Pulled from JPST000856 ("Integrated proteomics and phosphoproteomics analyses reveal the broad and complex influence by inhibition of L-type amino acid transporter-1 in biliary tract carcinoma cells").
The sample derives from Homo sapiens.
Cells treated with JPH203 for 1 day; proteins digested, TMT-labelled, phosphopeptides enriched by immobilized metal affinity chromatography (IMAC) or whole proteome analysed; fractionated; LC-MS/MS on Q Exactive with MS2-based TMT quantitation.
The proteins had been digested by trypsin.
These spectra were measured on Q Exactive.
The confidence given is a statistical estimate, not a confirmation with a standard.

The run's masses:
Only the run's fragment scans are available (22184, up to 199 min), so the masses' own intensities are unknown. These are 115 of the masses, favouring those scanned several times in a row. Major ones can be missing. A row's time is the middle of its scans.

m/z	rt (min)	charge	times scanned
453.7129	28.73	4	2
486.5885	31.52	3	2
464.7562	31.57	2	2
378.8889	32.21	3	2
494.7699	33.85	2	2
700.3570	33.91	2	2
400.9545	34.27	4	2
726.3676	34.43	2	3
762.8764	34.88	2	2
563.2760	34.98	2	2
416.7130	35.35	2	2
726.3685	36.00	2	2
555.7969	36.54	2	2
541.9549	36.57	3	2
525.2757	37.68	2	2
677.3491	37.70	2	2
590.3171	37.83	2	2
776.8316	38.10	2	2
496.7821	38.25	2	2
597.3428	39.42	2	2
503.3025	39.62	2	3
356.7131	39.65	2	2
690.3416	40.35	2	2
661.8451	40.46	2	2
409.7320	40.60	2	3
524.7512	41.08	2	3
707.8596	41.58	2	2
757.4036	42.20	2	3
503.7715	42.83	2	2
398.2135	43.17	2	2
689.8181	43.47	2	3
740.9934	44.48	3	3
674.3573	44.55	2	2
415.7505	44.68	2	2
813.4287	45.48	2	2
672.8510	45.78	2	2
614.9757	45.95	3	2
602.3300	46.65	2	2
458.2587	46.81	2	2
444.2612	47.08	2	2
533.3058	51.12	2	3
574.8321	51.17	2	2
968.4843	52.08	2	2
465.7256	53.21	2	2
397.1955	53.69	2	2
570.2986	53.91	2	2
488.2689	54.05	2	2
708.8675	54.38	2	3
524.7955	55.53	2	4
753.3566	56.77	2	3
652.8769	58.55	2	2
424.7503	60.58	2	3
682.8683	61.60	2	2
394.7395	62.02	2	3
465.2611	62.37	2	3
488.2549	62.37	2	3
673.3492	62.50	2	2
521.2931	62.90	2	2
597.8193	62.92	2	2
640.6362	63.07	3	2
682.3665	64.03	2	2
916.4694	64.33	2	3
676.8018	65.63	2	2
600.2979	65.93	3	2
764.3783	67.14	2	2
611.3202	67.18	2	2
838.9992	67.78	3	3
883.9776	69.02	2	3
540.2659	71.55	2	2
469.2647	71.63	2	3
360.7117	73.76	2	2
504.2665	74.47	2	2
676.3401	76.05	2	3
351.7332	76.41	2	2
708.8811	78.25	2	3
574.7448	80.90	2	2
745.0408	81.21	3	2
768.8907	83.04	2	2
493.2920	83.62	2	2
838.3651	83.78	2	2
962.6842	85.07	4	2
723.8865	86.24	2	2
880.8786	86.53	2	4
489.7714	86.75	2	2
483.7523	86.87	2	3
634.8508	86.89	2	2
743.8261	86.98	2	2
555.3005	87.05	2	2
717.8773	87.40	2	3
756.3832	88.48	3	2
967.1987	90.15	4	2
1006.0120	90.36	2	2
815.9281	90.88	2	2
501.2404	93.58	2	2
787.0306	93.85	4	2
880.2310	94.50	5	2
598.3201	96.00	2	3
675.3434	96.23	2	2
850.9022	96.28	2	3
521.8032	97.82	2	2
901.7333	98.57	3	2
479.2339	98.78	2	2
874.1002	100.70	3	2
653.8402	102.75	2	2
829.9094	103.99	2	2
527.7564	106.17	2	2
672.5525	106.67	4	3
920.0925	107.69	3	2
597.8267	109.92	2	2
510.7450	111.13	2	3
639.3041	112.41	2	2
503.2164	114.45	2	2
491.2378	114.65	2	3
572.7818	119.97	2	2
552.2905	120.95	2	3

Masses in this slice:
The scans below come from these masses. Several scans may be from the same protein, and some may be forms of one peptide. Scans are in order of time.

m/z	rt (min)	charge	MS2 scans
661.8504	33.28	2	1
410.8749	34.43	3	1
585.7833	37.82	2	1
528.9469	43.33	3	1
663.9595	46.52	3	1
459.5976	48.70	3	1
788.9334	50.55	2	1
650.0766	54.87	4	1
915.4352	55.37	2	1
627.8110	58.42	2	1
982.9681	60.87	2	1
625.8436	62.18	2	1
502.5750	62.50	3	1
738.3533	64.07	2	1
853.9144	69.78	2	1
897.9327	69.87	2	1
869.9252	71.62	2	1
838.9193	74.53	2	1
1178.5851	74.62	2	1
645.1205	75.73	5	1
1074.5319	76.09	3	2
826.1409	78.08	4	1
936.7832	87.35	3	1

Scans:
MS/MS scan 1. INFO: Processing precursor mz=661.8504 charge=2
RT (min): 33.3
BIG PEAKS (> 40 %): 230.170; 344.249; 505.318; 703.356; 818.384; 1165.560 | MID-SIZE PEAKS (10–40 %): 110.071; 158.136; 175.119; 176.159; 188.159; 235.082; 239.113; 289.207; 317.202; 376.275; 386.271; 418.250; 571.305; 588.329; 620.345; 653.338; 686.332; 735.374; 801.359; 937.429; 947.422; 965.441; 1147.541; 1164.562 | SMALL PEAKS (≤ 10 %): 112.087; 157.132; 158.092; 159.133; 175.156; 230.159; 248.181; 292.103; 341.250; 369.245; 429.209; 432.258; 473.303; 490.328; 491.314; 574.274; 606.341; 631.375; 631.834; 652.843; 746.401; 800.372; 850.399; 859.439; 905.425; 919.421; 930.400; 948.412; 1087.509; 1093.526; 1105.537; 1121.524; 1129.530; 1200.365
Assignment: (tmt)-RSDDN(deam)EK(tmt) [firm, 99%]
From: Adenylate kinase 2, mitochondrial (AK2, P54819)
Ion assignments: {"cleaved tag": 230.170, "b(5)": 818.384, "b(4)": 703.356, "y(2)": 505.318, "b(3)": 588.329, "y(3)": 620.345, "parent-NH3++": 653.338, "y(1)": 376.275, "b(4)-NH3": 686.332, "b(1)": 386.271, "b(5)-NH3": 801.359, "b(3)-NH3": 571.305, "y(4)": 735.374, "y(6)": 937.429, "b(6)": 947.422, "b(5)-H2O": 800.372, "parent-H2O++": 652.843, "b(6)-NH3": 930.400, "y(5)": 850.399, "b(2)": 473.303, "y(6)-H2O": 919.421, "immonium R-NH3": 112.087}

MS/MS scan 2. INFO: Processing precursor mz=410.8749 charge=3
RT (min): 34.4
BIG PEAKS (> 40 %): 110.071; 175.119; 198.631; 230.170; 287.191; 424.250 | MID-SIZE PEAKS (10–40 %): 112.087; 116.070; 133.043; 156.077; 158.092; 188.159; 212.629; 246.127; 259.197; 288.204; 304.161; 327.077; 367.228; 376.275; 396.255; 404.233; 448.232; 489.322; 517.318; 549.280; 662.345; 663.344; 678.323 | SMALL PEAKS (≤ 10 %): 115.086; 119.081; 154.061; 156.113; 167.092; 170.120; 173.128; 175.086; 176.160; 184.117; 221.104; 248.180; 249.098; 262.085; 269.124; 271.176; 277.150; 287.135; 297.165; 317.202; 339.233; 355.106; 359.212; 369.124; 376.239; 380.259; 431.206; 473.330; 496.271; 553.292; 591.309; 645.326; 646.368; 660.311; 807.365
Assignment: (tmt)-GHEETC(cam)IR [firm, 99%]
From: Cerebellar degeneration-related protein 2 (CDR2, Q01850)
Ion assignments: {"y(1)": 175.119, "immonium H": 110.071, "cleaved tag": 230.170, "b(2)": 424.250, "b(1)": 287.191, "a(2)": 396.255, "y(1)-NH3": 158.092, "y(4)": 549.280, "y(5)": 678.323, "b(2)++": 212.629, "a(1)": 259.197, "immonium C(cam)": 133.043, "immonium R-NH3": 112.087, "y(3)": 448.232, "y(2)": 288.204, "int TC(cam)": 262.085, "y(2)-NH3": 271.176, "b(3)++": 277.150, "y(5)-H2O": 660.311, "y(6)": 807.365, "y(3)-NH3": 431.206, "b(3)": 553.292}

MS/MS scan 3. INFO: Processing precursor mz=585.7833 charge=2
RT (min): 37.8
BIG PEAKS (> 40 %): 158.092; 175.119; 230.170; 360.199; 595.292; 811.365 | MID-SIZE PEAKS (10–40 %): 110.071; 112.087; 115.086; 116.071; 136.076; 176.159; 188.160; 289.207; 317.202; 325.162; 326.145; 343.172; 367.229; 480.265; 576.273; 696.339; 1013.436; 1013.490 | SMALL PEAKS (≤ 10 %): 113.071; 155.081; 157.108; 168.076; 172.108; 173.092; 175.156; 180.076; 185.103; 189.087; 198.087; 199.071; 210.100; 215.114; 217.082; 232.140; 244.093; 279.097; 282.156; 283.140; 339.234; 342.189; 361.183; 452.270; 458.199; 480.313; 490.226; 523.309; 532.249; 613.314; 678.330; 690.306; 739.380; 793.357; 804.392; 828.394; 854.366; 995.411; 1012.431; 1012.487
Assignment: (tmt)-SYDTDQGR [firm, 99%]
From: Ketosamine-3-kinase (FN3KRP, Q9HA64)
Ion assignments: {"y(3)": 360.199, "y(1)": 175.119, "cleaved tag": 230.170, "b(3)": 595.292, "b(5)": 811.365, "y(1)-NH3": 158.092, "y(5)": 576.273, "b(1)": 317.202, "immonium R-NH3": 112.087, "immonium Y": 136.076, "b(2)": 480.265, "b(4)": 696.339, "y(3)-NH3": 343.172, "a(1)": 289.207, "a(2)": 452.270, "y(3)-H2O": 342.189, "y(2)-NH3": 215.114, "y(2)": 232.140, "int YD": 279.097, "int DT": 217.082, "b(4)-H2O": 678.330, "b(5)-H2O": 793.357, "y(7)": 854.366, "y(4)-NH3": 458.199, "int DT-CO": 189.087, "int DQ": 244.093, "int DT-H2O": 199.071, "y(1)-H2O": 157.108}

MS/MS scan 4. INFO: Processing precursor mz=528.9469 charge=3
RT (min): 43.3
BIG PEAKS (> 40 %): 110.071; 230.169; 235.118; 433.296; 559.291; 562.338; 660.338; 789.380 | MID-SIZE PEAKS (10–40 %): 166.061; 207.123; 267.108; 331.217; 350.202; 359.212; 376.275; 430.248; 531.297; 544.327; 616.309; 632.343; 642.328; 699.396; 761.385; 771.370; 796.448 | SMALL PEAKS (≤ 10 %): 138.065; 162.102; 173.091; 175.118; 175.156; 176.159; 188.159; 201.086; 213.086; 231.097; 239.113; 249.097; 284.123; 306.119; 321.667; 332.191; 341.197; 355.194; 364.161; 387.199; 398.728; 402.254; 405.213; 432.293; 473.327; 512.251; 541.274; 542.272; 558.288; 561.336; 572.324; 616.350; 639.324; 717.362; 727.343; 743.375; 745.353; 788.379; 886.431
Assignment: (tmt)-EAETEPHEGK(tmt) [firm, 99%]
From: Protein BUD31 homolog (BUD31, P41223)
Ion assignments: {"y(3)": 562.338, "y(2)": 433.296, "b(3)": 559.291, "immonium H": 110.071, "b(5)": 789.380, "b(4)": 660.338, "cleaved tag": 230.169, "int PH": 235.118, "b(2)": 430.248, "b(1)": 359.212, "b(4)-H2O": 642.328, "a(5)": 761.385, "y(4)++": 350.202, "int PH-CO": 207.123, "y(4)": 699.396, "a(3)": 531.297, "y(3)-H2O": 544.327, "a(4)": 632.343, "y(1)": 376.275, "a(1)": 331.217, "int HE": 267.108, "y(5)": 796.448, "b(5)-H2O": 771.370, "a(2)": 402.254, "int HE-CO": 239.113, "b(6)": 886.431, "int HE-H2O": 249.097, "int EPH": 364.161, "int ET-H2O": 213.086, "int AE": 201.086, "y(5)++": 398.728, "int AE-CO": 173.091, "int ET": 231.097, "y(4)-H2O++": 341.197, "b(7)++": 512.251}

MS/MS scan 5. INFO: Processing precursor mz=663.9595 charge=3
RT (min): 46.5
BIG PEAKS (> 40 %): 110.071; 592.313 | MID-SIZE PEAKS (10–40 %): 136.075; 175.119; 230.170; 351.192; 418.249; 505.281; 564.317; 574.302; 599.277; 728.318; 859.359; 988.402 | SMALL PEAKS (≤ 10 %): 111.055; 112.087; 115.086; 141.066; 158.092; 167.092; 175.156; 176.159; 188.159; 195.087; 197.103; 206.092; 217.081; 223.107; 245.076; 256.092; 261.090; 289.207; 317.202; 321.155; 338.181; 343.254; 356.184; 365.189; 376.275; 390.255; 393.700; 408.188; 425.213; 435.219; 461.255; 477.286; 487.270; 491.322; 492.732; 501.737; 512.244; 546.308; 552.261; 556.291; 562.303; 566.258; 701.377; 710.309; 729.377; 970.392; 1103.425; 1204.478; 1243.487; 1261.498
Assignment: (tmt)-STSSHGTDEMESSSYR [firm, 99%]
From: PHD finger protein 6 (PHF6, Q8IWS0)
Ion assignments: {"immonium H": 110.071, "b(4)": 592.313, "cleaved tag": 230.170, "a(4)": 564.317, "b(3)": 505.281, "b(4)-H2O": 574.302, "y(5)": 599.277, "y(1)": 175.119, "immonium Y": 136.075, "y(7)": 859.359, "y(6)": 728.318, "b(2)": 418.249, "y(8)": 988.402, "b(8)++": 501.737, "b(5)++": 365.189, "a(3)": 477.286, "y(11)": 1261.498, "b(6)++": 393.700, "b(1)": 317.202, "y(1)-NH3": 158.092, "b(3)-H2O": 487.270, "y(9)": 1103.425, "y(2)-NH3": 321.155, "b(9)++": 566.258, "int HG": 195.087, "a(5)": 701.377, "int TD": 217.081, "y(8)-H2O": 970.392, "int DE": 245.076, "b(8)-H2O++": 492.732, "y(4)": 512.244, "b(5)-H2O++": 356.184, "int EM": 261.090, "a(2)": 390.255, "y(6)-H2O": 710.309, "y(10)": 1204.478, "b(5)": 729.377, "y(11)-H2O": 1243.487, "int HG-CO": 167.092, "y(2)": 338.181, "b(7)-H2O++": 435.219, "a(1)": 289.207, "y(3)": 425.213, "immonium R-NH3": 112.087, "y(3)-NH3": 408.188}

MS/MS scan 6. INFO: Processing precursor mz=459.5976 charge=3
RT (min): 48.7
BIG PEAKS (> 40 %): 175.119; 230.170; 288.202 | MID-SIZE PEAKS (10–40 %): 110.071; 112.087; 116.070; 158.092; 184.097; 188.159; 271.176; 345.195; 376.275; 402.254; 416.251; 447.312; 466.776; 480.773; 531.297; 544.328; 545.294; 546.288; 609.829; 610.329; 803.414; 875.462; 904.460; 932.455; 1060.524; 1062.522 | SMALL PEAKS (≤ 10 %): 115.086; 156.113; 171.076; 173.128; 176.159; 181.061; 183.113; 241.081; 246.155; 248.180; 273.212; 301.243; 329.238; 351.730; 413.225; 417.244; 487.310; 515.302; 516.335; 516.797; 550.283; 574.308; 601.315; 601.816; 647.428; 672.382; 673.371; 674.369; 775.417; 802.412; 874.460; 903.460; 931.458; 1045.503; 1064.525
Assignment: (tmt)-DK(tmt)EEEIR [firm, 99%]
From: Stalled ribosome sensor GCN1 (GCN1, Q92616) (or a close relative)
Ion assignments: {"y(1)": 175.119, "y(2)": 288.202, "cleaved tag": 230.170, "b(4)++": 480.773, "y(1)-NH3": 158.092, "b(5)++": 545.294, "b(1)": 345.195, "b(3)++": 416.251, "immonium R-NH3": 112.087, "y(4)": 546.288, "y(2)-NH3": 271.176, "y(6)++": 516.797, "y(3)": 417.244, "b(2)++": 351.730}

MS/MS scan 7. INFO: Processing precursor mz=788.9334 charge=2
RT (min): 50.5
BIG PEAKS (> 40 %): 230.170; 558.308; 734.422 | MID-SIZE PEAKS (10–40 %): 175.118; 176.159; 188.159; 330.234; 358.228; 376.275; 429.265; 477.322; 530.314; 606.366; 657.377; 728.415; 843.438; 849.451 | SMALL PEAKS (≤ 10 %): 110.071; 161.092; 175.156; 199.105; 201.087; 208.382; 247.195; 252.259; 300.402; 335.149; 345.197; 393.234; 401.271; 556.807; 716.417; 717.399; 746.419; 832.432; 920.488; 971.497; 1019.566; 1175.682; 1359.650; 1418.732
Assignment: (tmt)-QAEVAN(deam)QETK(tmt) [firm, 99%]
From: Non-histone chromosomal protein HMG-14 (HMGN1, P05114)
Ion assignments: {"cleaved tag": 230.170, "b(3)": 558.308, "y(4)": 734.422, "b(1)": 358.228, "b(6)": 843.438, "a(1)": 330.234, "y(1)": 376.275, "y(5)": 849.451, "b(4)": 657.377, "b(2)": 429.265, "b(5)": 728.415, "y(2)": 477.322, "a(3)": 530.314, "y(3)": 606.366, "y(4)-NH3": 717.399, "b(7)": 971.497, "y(6)": 920.488, "a(2)": 401.271, "y(4)-H2O": 716.417, "int AE": 201.087}

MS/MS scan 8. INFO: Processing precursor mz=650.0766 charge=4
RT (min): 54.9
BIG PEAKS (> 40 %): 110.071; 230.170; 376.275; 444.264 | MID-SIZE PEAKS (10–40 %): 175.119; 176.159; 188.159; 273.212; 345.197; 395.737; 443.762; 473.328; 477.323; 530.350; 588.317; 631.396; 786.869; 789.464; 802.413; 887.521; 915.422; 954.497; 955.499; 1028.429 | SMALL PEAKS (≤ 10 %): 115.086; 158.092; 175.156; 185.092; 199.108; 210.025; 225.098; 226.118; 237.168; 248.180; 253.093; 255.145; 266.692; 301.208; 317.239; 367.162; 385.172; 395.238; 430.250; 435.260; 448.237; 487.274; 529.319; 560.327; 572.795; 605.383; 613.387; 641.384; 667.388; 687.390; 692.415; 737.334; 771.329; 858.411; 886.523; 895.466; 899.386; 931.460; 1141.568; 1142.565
Assignment: (tmt)-AEGTVN(deam)EGRPESDAADHTGPK(tmt) [firm, 99%]
From: Mitochondrial assembly of ribosomal large subunit protein 1 (MALSU1, Q96EH3)
Ion assignments: {"immonium H": 110.071, "cleaved tag": 230.170, "y(1)": 376.275, "y(3)": 530.350, "b(6)": 802.413, "y(4)": 631.396, "y(2)": 473.328, "b(4)": 588.317, "b(13)++": 786.869, "b(16)++": 915.422, "a(1)": 273.212, "b(2)": 430.250, "b(1)": 301.208, "b(3)": 487.274, "b(5)": 687.390, "int DH-CO": 225.098, "y(4)-H2O": 613.387, "int DH": 253.093, "a(4)": 560.327, "y(2)++": 237.168, "b(9)++": 572.795, "b(7)": 931.460}

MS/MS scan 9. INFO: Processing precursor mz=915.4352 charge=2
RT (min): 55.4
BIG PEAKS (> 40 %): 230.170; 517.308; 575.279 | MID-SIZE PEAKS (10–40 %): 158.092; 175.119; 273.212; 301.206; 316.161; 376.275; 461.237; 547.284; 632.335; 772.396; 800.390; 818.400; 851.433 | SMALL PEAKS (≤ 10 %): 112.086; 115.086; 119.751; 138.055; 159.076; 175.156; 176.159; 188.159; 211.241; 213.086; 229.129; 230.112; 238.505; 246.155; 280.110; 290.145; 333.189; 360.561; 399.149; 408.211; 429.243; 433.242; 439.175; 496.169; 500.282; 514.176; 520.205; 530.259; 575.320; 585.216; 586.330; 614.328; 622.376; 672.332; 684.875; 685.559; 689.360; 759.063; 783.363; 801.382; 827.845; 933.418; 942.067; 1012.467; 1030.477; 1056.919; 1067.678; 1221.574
Assignment: (tmt)-AC(cam)NPQPN(deam)GEN(deam)AISAR [firm, 99%]
From: Putative phospholipase B-like 2 (PLBD2, Q8NHP8)
Ion assignments: {"y(5)": 517.308, "cleaved tag": 230.170, "b(3)": 575.279, "y(8)": 818.400, "y(1)": 175.119, "b(5)": 800.390, "b(2)": 461.237, "a(1)": 273.212, "a(3)": 547.284, "y(6)": 632.335, "b(1)": 301.206, "y(3)-NH3": 316.161, "a(5)": 772.396, "y(1)-NH3": 158.092, "a(2)": 433.242, "b(4)": 672.332, "int PN(deam)GEN(deam)": 514.176, "b(7)": 1012.467, "int SA": 159.076, "y(2)-NH3": 229.129, "int PN(deam)": 213.086, "y(6)-H2O": 614.328, "y(2)": 246.155, "int PN(deam)GEN(deam)A": 585.216, "y(3)": 333.189, "y(5)-NH3": 500.282, "immonium R-NH3": 112.086, "b(5)-NH3": 783.363, "y(9)": 933.418, "int PN(deam)GE": 399.149, "y(10)": 1030.477, "y(4)-NH3": 429.243}

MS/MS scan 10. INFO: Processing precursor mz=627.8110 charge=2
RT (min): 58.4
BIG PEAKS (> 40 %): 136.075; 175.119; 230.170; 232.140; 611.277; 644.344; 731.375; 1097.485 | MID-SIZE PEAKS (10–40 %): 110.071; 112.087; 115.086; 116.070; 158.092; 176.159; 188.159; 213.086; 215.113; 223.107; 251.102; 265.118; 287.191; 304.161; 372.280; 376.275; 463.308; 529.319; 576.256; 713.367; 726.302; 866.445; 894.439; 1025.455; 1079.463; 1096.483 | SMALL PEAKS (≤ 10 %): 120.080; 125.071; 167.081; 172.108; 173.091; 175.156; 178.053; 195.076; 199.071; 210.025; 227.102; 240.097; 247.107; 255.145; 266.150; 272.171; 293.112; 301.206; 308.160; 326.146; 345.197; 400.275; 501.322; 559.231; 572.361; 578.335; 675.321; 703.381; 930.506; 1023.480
Assignment: (tmt)-GLEDSYEGR [firm, 99%]
From: Putative phospholipase B-like 2 (PLBD2, Q8NHP8)
Ion assignments: {"cleaved tag": 230.170, "b(4)": 644.344, "immonium Y": 136.075, "y(5)": 611.277, "y(1)": 175.119, "y(2)": 232.140, "b(5)": 731.375, "y(1)-NH3": 158.092, "b(3)": 529.319, "immonium R-NH3": 112.087, "b(1)": 287.191, "y(2)-NH3": 215.113, "y(6)": 726.302, "int SY": 251.102, "a(2)": 372.280, "a(6)": 866.445, "b(6)": 894.439, "int SY-CO": 223.107, "b(5)-H2O": 713.367, "int YE-CO": 265.118, "b(7)": 1023.480, "b(2)": 400.275, "int YE": 293.112, "a(3)": 501.322, "a(5)": 703.381}

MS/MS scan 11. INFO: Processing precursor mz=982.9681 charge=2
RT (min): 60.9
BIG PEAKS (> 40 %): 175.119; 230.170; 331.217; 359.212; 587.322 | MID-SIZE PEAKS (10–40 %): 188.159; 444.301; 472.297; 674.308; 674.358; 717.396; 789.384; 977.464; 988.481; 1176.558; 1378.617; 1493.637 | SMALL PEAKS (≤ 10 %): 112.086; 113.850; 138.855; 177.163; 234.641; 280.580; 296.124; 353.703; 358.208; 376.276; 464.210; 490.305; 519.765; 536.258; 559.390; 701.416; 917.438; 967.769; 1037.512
Assignment: (tmt)-EIN(deam)SDQATQGNISSDR [firm, 99%]
From: Sister chromatid cohesion protein PDS5 homolog A (PDS5A, Q29RF7)
Ion assignments: {"b(1)": 359.212, "b(3)": 587.322, "cleaved tag": 230.170, "y(1)": 175.119, "a(1)": 331.217, "y(13)": 1378.617, "b(2)": 472.297, "y(11)": 1176.558, "b(5)": 789.384, "a(2)": 444.301, "y(14)": 1493.637, "y(6)-NH3": 674.308, "b(4)": 674.358, "b(7)": 988.481, "y(9)": 977.464, "y(4)": 464.210, "b(6)": 917.438, "immonium R-NH3": 112.086}

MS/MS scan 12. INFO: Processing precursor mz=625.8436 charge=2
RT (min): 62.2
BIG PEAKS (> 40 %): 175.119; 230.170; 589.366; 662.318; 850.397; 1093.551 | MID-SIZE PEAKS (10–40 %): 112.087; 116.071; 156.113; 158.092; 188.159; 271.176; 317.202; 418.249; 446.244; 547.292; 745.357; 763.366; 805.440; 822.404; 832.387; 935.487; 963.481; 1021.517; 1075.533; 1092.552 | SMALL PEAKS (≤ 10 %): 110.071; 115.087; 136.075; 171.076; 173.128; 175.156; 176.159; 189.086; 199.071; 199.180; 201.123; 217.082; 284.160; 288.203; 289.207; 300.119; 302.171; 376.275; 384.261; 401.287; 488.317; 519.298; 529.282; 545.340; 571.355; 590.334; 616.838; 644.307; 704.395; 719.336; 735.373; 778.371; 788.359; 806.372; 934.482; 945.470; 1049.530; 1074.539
Assignment: (tmt)-SETDTSLIR [firm, 99%]
From: T-complex protein 1 subunit zeta (CCT6A, P40227)
Ion assignments: {"y(1)": 175.119, "y(5)": 589.366, "cleaved tag": 230.170, "b(4)": 662.318, "b(6)": 850.397, "b(6)-H2O": 832.387, "b(5)": 763.366, "b(2)": 446.244, "y(2)-NH3": 271.176, "y(1)-NH3": 158.092, "a(6)": 822.404, "b(1)": 317.202, "y(7)": 805.440, "a(7)": 935.487, "a(2)": 418.249, "b(3)": 547.292, "immonium R-NH3": 112.087, "b(7)": 963.481, "b(5)-H2O": 745.357, "int TSL-H2O": 284.160, "a(1)": 289.207, "int TD": 217.082, "y(5)-H2O": 571.355, "b(7)-H2O": 945.470, "y(2)": 288.203, "int TS-H2O": 171.076, "y(4)": 488.317, "y(8)": 934.482, "y(6)": 704.395, "int SL-CO": 173.128, "int TS": 189.086, "int TD-H2O": 199.071, "int TSL": 302.171, "int SL": 201.123, "a(5)": 735.373, "y(3)": 401.287, "a(3)": 519.298, "b(4)-H2O": 644.307, "y(3)-NH3": 384.261, "b(3)-H2O": 529.282, "parent-H2O++": 616.838}

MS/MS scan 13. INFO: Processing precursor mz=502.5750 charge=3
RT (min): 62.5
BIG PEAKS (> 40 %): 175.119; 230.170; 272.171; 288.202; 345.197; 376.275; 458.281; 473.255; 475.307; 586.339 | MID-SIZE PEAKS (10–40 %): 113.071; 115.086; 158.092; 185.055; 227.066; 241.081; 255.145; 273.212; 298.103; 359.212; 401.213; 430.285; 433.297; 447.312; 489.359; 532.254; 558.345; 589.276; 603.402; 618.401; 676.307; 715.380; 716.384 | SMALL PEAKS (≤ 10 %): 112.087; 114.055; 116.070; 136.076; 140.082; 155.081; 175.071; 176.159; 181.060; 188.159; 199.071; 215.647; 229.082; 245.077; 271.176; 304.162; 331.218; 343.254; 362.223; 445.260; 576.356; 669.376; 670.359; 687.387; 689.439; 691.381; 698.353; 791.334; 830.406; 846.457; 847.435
Assignment: (tmt)-DIQEDSGMEPR [firm, 99%]
From: CAAX prenyl protease 1 homolog (ZMPSTE24, O75844)
Ion assignments: {"b(1)": 345.197, "y(2)": 272.171, "cleaved tag": 230.170, "y(1)": 175.119, "b(2)": 458.281, "b(3)": 586.339, "a(2)": 430.285, "a(3)": 558.345, "y(2)-NH3": 255.145, "y(6)": 676.307, "y(5)": 589.276, "y(1)-NH3": 158.092, "b(4)": 715.380, "int ED-H2O": 227.066, "y(4)": 532.254, "y(3)": 401.213, "a(4)": 687.387, "immonium R-NH3": 112.087, "b(5)": 830.406, "y(7)": 791.334, "int ED": 245.077, "b(4)-NH3": 698.353}

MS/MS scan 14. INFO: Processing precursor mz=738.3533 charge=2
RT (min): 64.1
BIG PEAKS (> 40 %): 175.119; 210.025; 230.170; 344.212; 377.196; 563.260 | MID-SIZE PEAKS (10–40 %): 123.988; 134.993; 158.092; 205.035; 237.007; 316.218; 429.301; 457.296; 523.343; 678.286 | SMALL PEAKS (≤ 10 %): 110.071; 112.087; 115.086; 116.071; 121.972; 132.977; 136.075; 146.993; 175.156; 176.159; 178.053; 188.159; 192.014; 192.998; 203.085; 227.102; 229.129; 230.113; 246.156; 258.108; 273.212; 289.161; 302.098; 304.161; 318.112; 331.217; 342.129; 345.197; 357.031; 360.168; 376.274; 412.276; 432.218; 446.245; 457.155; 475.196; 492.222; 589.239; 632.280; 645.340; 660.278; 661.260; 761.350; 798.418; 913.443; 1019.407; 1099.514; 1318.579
Assignment: (tmt)-NIPEDN(deam)ADMAR [firm, 99%]
From: Bifunctional purine biosynthesis protein ATIC (ATIC, P31939)
Ion assignments: {"b(1)": 344.212, "cleaved tag": 230.170, "y(5)": 563.260, "y(3)": 377.196, "y(1)": 175.119, "a(2)": 429.301, "b(2)": 457.296, "y(6)": 678.286, "a(1)": 316.218, "y(1)-NH3": 158.092, "y(2)-NH3": 229.129, "b(5)": 798.418, "b(6)": 913.443, "immonium R-NH3": 112.087, "y(3)-NH3": 360.168, "y(2)": 246.156, "y(6)-NH3": 661.260, "int DN(deam)A": 302.098, "y(9)": 1019.407, "int ADM": 318.112, "int PED": 342.129, "b(8)": 1099.514, "y(4)": 492.222, "int PE": 227.102, "int PEDN(deam)": 457.155, "y(4)-NH3": 475.196, "y(6)-H2O": 660.278, "int MA": 203.085}

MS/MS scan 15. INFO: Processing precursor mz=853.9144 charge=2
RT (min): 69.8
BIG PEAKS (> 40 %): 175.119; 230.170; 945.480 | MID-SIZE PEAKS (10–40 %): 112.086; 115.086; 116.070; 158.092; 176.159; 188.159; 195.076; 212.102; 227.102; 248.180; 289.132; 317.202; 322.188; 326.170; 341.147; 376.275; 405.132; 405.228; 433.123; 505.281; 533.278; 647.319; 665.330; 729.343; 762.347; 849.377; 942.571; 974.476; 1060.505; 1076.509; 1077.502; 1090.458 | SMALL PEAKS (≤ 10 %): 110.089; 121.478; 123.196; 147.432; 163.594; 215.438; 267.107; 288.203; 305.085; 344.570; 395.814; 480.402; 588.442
Assignment: (tmt)-SSENN(deam)SLNPEVMR [firm, 99%]
From: Isoform 2 of Chromodomain Y-like protein (CDYL, Q9Y232-2) (or a close relative)
Ion assignments: {"cleaved tag": 230.170, "y(1)": 175.119, "y(8)": 945.480, "b(5)": 762.347, "y(3)": 405.228, "b(4)": 647.319, "y(1)-NH3": 158.092, "b(6)": 849.377, "b(1)": 317.202, "y(2)-NH3": 289.132, "a(3)": 505.281, "int PEV": 326.170, "immonium R-NH3": 112.086, "b(8)": 1076.509, "b(3)": 533.278, "y(9)": 1060.505, "int NPE": 341.147}

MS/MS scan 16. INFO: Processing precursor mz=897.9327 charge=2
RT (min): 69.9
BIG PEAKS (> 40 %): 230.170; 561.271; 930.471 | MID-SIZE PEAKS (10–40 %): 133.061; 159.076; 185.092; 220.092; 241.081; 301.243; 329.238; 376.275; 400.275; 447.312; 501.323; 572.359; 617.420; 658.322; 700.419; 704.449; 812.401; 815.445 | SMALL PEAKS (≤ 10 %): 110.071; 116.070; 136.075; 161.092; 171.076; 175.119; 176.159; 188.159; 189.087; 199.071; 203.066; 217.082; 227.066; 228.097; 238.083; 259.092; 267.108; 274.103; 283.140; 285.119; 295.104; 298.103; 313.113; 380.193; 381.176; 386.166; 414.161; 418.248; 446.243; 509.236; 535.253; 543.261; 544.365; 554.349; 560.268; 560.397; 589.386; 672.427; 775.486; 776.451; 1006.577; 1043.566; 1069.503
Assignment: (tmt)-VATAQDDITGDGTTSN [firm, 99%]
From: T-complex protein 1 subunit zeta (CCT6A, P40227)
Ion assignments: {"cleaved tag": 230.170, "b(7)": 930.471, "b(3)": 501.323, "b(2)": 400.275, "a(1)": 301.243, "b(4)": 572.359, "y(1)": 133.061, "b(1)": 329.238, "b(6)": 815.445, "y(2)": 220.092, "b(5)": 700.419, "int TGD": 274.103, "y(2)-NH3": 203.066, "a(4)": 544.365, "b(4)-H2O": 554.349, "a(5)": 672.427}

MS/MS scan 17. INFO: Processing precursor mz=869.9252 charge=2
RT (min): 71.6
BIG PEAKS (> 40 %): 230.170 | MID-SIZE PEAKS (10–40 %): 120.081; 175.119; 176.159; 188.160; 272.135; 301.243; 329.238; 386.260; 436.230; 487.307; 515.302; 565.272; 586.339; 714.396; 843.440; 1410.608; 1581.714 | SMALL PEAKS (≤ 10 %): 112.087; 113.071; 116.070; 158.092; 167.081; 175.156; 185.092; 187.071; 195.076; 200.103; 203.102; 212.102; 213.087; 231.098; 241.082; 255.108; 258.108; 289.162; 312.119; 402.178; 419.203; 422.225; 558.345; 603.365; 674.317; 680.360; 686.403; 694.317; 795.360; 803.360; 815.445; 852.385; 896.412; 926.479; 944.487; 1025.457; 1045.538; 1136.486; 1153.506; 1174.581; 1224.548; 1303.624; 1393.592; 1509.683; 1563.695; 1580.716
Assignment: (tmt)-VGEAQETTEEFNR [firm, 99%]
From: Cyclin-D1-binding protein 1 (CCNDBP1, O95273)
Ion assignments: {"cleaved tag": 230.170, "y(1)": 175.119, "a(1)": 301.243, "b(3)": 515.302, "b(5)": 714.396, "immonium F": 120.081, "b(4)": 586.339, "b(1)": 329.238, "b(6)": 843.440, "y(4)": 565.272, "y(2)-NH3": 272.135, "y(3)": 436.230, "y(12)": 1410.608, "a(3)": 487.307, "b(2)": 386.260, "b(7)": 944.487, "y(1)-NH3": 158.092, "y(7)": 896.412, "immonium R-NH3": 112.087, "y(10)": 1224.548, "int QE": 258.108, "int AQ": 200.103, "y(3)-NH3": 419.203, "int GE": 187.071, "int ET-H2O": 213.087, "int TT-H2O": 185.092, "a(6)": 815.445, "a(5)": 686.403, "int ET": 231.098, "b(9)": 1174.581, "y(6)": 795.360, "y(9)": 1153.506, "b(8)": 1045.538, "y(5)": 694.317, "y(2)": 289.162, "int TT": 203.102, "a(4)": 558.345, "b(10)": 1303.624, "y(8)": 1025.457, "b(7)-H2O": 926.479, "y(9)-NH3": 1136.486, "y(12)-NH3": 1393.592}

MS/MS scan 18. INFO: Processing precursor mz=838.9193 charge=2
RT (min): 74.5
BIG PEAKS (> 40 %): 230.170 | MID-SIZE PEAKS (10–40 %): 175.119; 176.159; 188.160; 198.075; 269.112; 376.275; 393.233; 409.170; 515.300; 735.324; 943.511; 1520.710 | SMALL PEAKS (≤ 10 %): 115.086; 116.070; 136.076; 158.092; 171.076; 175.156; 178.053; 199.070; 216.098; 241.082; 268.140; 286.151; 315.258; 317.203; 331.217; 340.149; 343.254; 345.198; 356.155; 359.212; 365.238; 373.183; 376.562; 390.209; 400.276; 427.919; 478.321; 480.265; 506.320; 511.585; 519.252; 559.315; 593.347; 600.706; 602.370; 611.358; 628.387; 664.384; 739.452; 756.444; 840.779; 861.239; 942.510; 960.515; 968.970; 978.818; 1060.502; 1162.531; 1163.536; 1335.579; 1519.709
Assignment: (tmt)-LGDLQADSEESQR [firm, 99%]
From: Unconventional myosin-XVIIIa (MYO18A, Q92614)
Ion assignments: {"cleaved tag": 230.170, "y(1)": 175.119, "y(6)": 735.324, "b(3)": 515.300, "b(4)": 628.387, "y(3)": 390.209, "b(7)": 942.510, "b(1)": 343.254, "a(1)": 315.258, "y(1)-NH3": 158.092, "b(5)": 756.444, "y(3)-NH3": 373.183, "b(2)": 400.276, "y(4)": 519.252, "y(10)": 1162.531, "y(2)-NH3": 286.151}

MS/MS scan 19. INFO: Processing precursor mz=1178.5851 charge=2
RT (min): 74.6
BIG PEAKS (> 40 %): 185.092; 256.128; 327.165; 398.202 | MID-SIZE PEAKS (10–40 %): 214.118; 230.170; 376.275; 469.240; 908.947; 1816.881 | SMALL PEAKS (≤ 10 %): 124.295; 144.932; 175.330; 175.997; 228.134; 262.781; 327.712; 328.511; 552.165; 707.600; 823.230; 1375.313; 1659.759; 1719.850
Assignment: (ac)-AAAAAAAPSGGGGGGEEERLEEK(tmt) [good, 90%]
From: Isoform B of Methyl-CpG-binding protein 2 (MECP2, P51608-2)
Ion assignments: {"b(4)": 327.165, "b(3)": 256.128, "b(5)": 398.202, "b(2)": 185.092, "cleaved tag": 230.170, "b(6)": 469.240, "y(1)": 376.275, "y(16)": 1816.881, "int AAA": 214.118, "y(16)++": 908.947, "a(3)": 228.134}

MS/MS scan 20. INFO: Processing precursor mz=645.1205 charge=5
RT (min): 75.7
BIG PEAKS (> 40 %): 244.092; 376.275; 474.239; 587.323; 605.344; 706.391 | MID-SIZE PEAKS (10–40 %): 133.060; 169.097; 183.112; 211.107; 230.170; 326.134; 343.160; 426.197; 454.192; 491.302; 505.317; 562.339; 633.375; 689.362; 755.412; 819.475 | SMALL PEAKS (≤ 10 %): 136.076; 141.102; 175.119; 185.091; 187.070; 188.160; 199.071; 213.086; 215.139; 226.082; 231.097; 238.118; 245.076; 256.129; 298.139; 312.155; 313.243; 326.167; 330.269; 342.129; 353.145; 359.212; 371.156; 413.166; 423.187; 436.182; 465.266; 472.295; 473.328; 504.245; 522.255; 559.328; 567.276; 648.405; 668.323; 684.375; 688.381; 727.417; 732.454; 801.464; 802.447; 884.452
Assignment: (tmt)-EDLPAEN(deam)GETK(tmt)TEESPASDEAGEK(tmt) [good, 90%]
From: Non-histone chromosomal protein HMG-14 (HMGN1, P05114)
Ion assignments: {"y(1)": 376.275, "b(2)": 474.239, "b(3)": 587.323, "cleaved tag": 230.170, "int SPAS": 343.160, "y(3)": 562.339, "b(5)": 755.412, "y(4)": 633.375, "y(2)": 505.317, "int PASD": 371.156, "int PAE": 298.139, "b(6)": 884.452, "a(3)": 559.328, "int SPA": 256.129, "a(5)": 727.417, "int DLP": 326.167, "b(1)": 359.212, "int PAEN(deam)": 413.166, "b(4)": 684.375, "int SPA-H2O": 238.118}

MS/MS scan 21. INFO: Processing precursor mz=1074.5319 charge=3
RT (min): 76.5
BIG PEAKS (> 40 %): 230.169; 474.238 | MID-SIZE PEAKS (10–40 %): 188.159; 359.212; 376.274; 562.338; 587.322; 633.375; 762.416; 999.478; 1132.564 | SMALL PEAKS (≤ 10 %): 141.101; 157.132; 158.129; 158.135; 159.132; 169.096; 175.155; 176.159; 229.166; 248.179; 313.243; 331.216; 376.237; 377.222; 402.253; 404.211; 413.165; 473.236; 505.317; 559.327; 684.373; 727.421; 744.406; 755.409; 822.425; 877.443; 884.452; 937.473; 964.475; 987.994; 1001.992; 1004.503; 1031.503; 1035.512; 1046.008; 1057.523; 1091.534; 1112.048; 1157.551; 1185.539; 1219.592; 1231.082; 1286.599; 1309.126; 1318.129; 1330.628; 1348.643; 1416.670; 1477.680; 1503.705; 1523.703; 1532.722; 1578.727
The same neutral mass as scan 20, at another charge. Shared peaks include that scan's b(3), b(4), b(5), b(6), y(1), y(2), y(3) and y(4).
Assignment: (tmt)-EDLPAEN(deam)GETK(tmt)TEESPASDEAGEK(tmt) [firm, 99%]
From: Non-histone chromosomal protein HMG-14 (HMGN1, P05114)
Ion assignments: {"b(2)": 474.238, "cleaved tag": 230.169, "b(3)": 587.322, "y(1)": 376.274, "y(5)": 762.416, "y(9)": 1132.564, "b(1)": 359.212, "b(7)": 999.478, "y(3)": 562.338, "y(4)": 633.375, "a(3)": 559.327, "a(1)": 331.216, "y(7)": 964.475, "y(10)": 1219.592, "b(4)": 684.373, "b(5)": 755.409, "y(5)-H2O": 744.406, "y(2)": 505.317, "b(6)": 884.452, "y(11)": 1348.643, "y(17)++": 1112.048, "b(14)++": 1001.992, "y(6)": 877.443, "int PAEN(deam)": 413.165, "b(9)": 1185.539, "int PA": 169.096, "b(10)": 1286.599, "y(8)": 1035.512, "b(13)++": 937.473, "y(21)++": 1318.129, "a(5)": 727.421, "y(13)": 1578.727, "b(11)++": 822.425, "int PA-CO": 141.101, "a(9)": 1157.551, "b(21)++": 1330.628, "y(12)": 1477.680, "y(21)-H2O++": 1309.126}

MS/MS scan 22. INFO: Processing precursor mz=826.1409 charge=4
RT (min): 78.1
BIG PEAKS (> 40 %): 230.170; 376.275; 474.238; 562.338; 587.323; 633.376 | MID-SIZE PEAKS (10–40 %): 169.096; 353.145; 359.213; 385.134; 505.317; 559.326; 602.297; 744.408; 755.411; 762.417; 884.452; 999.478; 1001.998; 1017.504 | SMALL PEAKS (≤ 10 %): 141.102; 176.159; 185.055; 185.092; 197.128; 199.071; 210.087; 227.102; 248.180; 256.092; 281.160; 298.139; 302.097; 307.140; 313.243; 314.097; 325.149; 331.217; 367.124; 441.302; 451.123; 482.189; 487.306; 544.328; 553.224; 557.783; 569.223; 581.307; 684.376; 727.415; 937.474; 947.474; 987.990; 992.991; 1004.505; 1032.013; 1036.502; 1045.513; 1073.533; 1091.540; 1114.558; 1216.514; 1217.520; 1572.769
Relative to scan 21, this peptide measures about 79.96 Da heavier. Shared peaks include scan 21's b(5), b(6), b(7), y(1), y(2), y(3), y(4) and y(5).
Assignment: (tmt)-EDLPAEN(deam)GET(ph)K(tmt)TEESPASDEAGEK(tmt) [good, 90%]
From: Non-histone chromosomal protein HMG-14 (HMGN1, P05114)
Ion assignments: {"b(2)": 474.238, "y(3)": 562.338, "b(3)": 587.323, "cleaved tag": 230.170, "y(1)": 376.275, "y(4)": 633.376, "b(5)": 755.411, "b(7)": 999.478, "y(2)": 505.317, "b(6)": 884.452, "a(3)": 559.326, "y(8)-H2O": 1017.504, "int PA": 169.096, "y(5)-H2O": 744.408, "b(1)": 359.213, "y(5)": 762.417, "int PA-CO": 141.102, "b(15)-H3PO4++": 1036.502, "b(4)": 684.376, "y(9)-H2O++": 557.783, "a(5)": 727.415, "int PAE": 298.139, "a(1)": 331.217, "y(3)-H2O": 544.328, "y(9)-H2O": 1114.558, "y(2)-H2O": 487.306, "int SP": 185.092, "b(14)-H3PO4++": 992.991, "int EN(deam)G": 302.097}

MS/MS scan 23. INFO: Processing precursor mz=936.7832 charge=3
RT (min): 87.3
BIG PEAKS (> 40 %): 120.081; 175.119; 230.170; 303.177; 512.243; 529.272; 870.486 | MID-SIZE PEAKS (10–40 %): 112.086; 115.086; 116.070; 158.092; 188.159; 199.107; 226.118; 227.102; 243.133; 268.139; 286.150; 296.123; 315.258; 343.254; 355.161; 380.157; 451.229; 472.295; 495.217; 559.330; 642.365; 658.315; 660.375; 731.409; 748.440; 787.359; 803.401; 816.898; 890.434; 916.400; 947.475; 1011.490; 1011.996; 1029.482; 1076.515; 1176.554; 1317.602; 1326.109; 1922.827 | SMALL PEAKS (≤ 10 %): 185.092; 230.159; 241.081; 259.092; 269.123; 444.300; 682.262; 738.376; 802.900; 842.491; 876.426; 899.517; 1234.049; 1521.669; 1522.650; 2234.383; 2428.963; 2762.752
Assignment: (tmt)-LESTARPSESSEEFLEEEPEQR [firm, 99%]
From: Soluble lamin-associated protein of 75 kDa (FAM169A, Q9Y6X4)
Ion assignments: {"cleaved tag": 230.170, "y(4)": 529.272, "y(2)": 303.177, "y(1)": 175.119, "b(6)-NH3": 870.486, "immonium F": 120.081, "y(4)-NH3": 512.243, "b(13)++": 816.898, "b(2)": 472.295, "int EP": 227.102, "b(4)": 660.375, "y(2)-NH3": 286.150, "b(1)": 343.254, "y(5)": 658.315, "y(6)": 787.359, "y(7)": 916.400, "a(1)": 315.258, "y(1)-NH3": 158.092, "b(16)++ isotope": 1011.996, "y(9)": 1176.554, "b(14)++": 890.434, "y(8)": 1029.482, "int EP-CO": 199.107, "int PEQ": 355.161, "b(5)": 731.409, "immonium R-NH3": 112.086, "b(3)": 559.330, "b(21)++": 1317.602, "int LE": 243.133, "b(4)-H2O": 642.365, "b(16)++": 1011.490, "int EE": 259.092, "int PS": 185.092, "int EE-H2O": 241.081, "y(12)": 1521.669, "a(2)": 444.300}

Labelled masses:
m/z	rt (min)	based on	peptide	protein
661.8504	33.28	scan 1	(tmt)-RSDDN(deam)EK(tmt)	AK2
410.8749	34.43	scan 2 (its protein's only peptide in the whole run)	(tmt)-GHEETC(cam)IR	CDR2 (rests on one peptide)
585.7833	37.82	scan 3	(tmt)-SYDTDQGR	FN3KRP
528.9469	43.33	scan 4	(tmt)-EAETEPHEGK(tmt)	BUD31
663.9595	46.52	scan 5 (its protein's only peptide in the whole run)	(tmt)-STSSHGTDEMESSSYR	PHF6 (rests on one peptide)
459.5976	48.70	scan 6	(tmt)-DK(tmt)EEEIR	GCN1 (or a close relative)
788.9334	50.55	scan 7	(tmt)-QAEVAN(deam)QETK(tmt)	HMGN1
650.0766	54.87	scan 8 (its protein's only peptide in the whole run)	(tmt)-AEGTVN(deam)EGRPESDAADHTGPK(tmt)	MALSU1 (rests on one peptide)
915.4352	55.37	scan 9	(tmt)-AC(cam)NPQPN(deam)GEN(deam)AISAR	PLBD2
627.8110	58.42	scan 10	(tmt)-GLEDSYEGR	PLBD2
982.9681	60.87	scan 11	(tmt)-EIN(deam)SDQATQGNISSDR	PDS5A
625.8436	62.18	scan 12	(tmt)-SETDTSLIR	CCT6A
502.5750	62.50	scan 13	(tmt)-DIQEDSGMEPR	ZMPSTE24
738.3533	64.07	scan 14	(tmt)-NIPEDN(deam)ADMAR	ATIC
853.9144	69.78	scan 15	(tmt)-SSENN(deam)SLNPEVMR	CDYL (or a close relative)
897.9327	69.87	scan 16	(tmt)-VATAQDDITGDGTTSN	CCT6A
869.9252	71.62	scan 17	(tmt)-VGEAQETTEEFNR	CCNDBP1
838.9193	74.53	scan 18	(tmt)-LGDLQADSEESQR	MYO18A
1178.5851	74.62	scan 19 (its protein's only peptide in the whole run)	(ac)-AAAAAAAPSGGGGGGEEERLEEK(tmt)	MECP2 (rests on one peptide)
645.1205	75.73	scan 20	(tmt)-EDLPAEN(deam)GETK(tmt)TEESPASDEAGEK(tmt)	HMGN1
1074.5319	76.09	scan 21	(tmt)-EDLPAEN(deam)GETK(tmt)TEESPASDEAGEK(tmt)	HMGN1
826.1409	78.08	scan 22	(tmt)-EDLPAEN(deam)GET(ph)K(tmt)TEESPASDEAGEK(tmt)	HMGN1
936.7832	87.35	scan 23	(tmt)-LESTARPSESSEEFLEEEPEQR	FAM169A

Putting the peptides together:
- Scans 7, 20, 21 and 22: 2 peptides of Non-histone chromosomal protein HMG-14 (HMGN1, P05114). These scans cover residues 62-95 of its 100 residues.
- Scans 9 and 10: 2 peptides of Putative phospholipase B-like 2 (PLBD2, Q8NHP8). These scans cover residues 191-199 and 494-508 of its 589 residues.
- Scans 12 and 16: 2 peptides of T-complex protein 1 subunit zeta (CCT6A, P40227). These scans cover residues 80-95 and 200-208 of its 531 residues.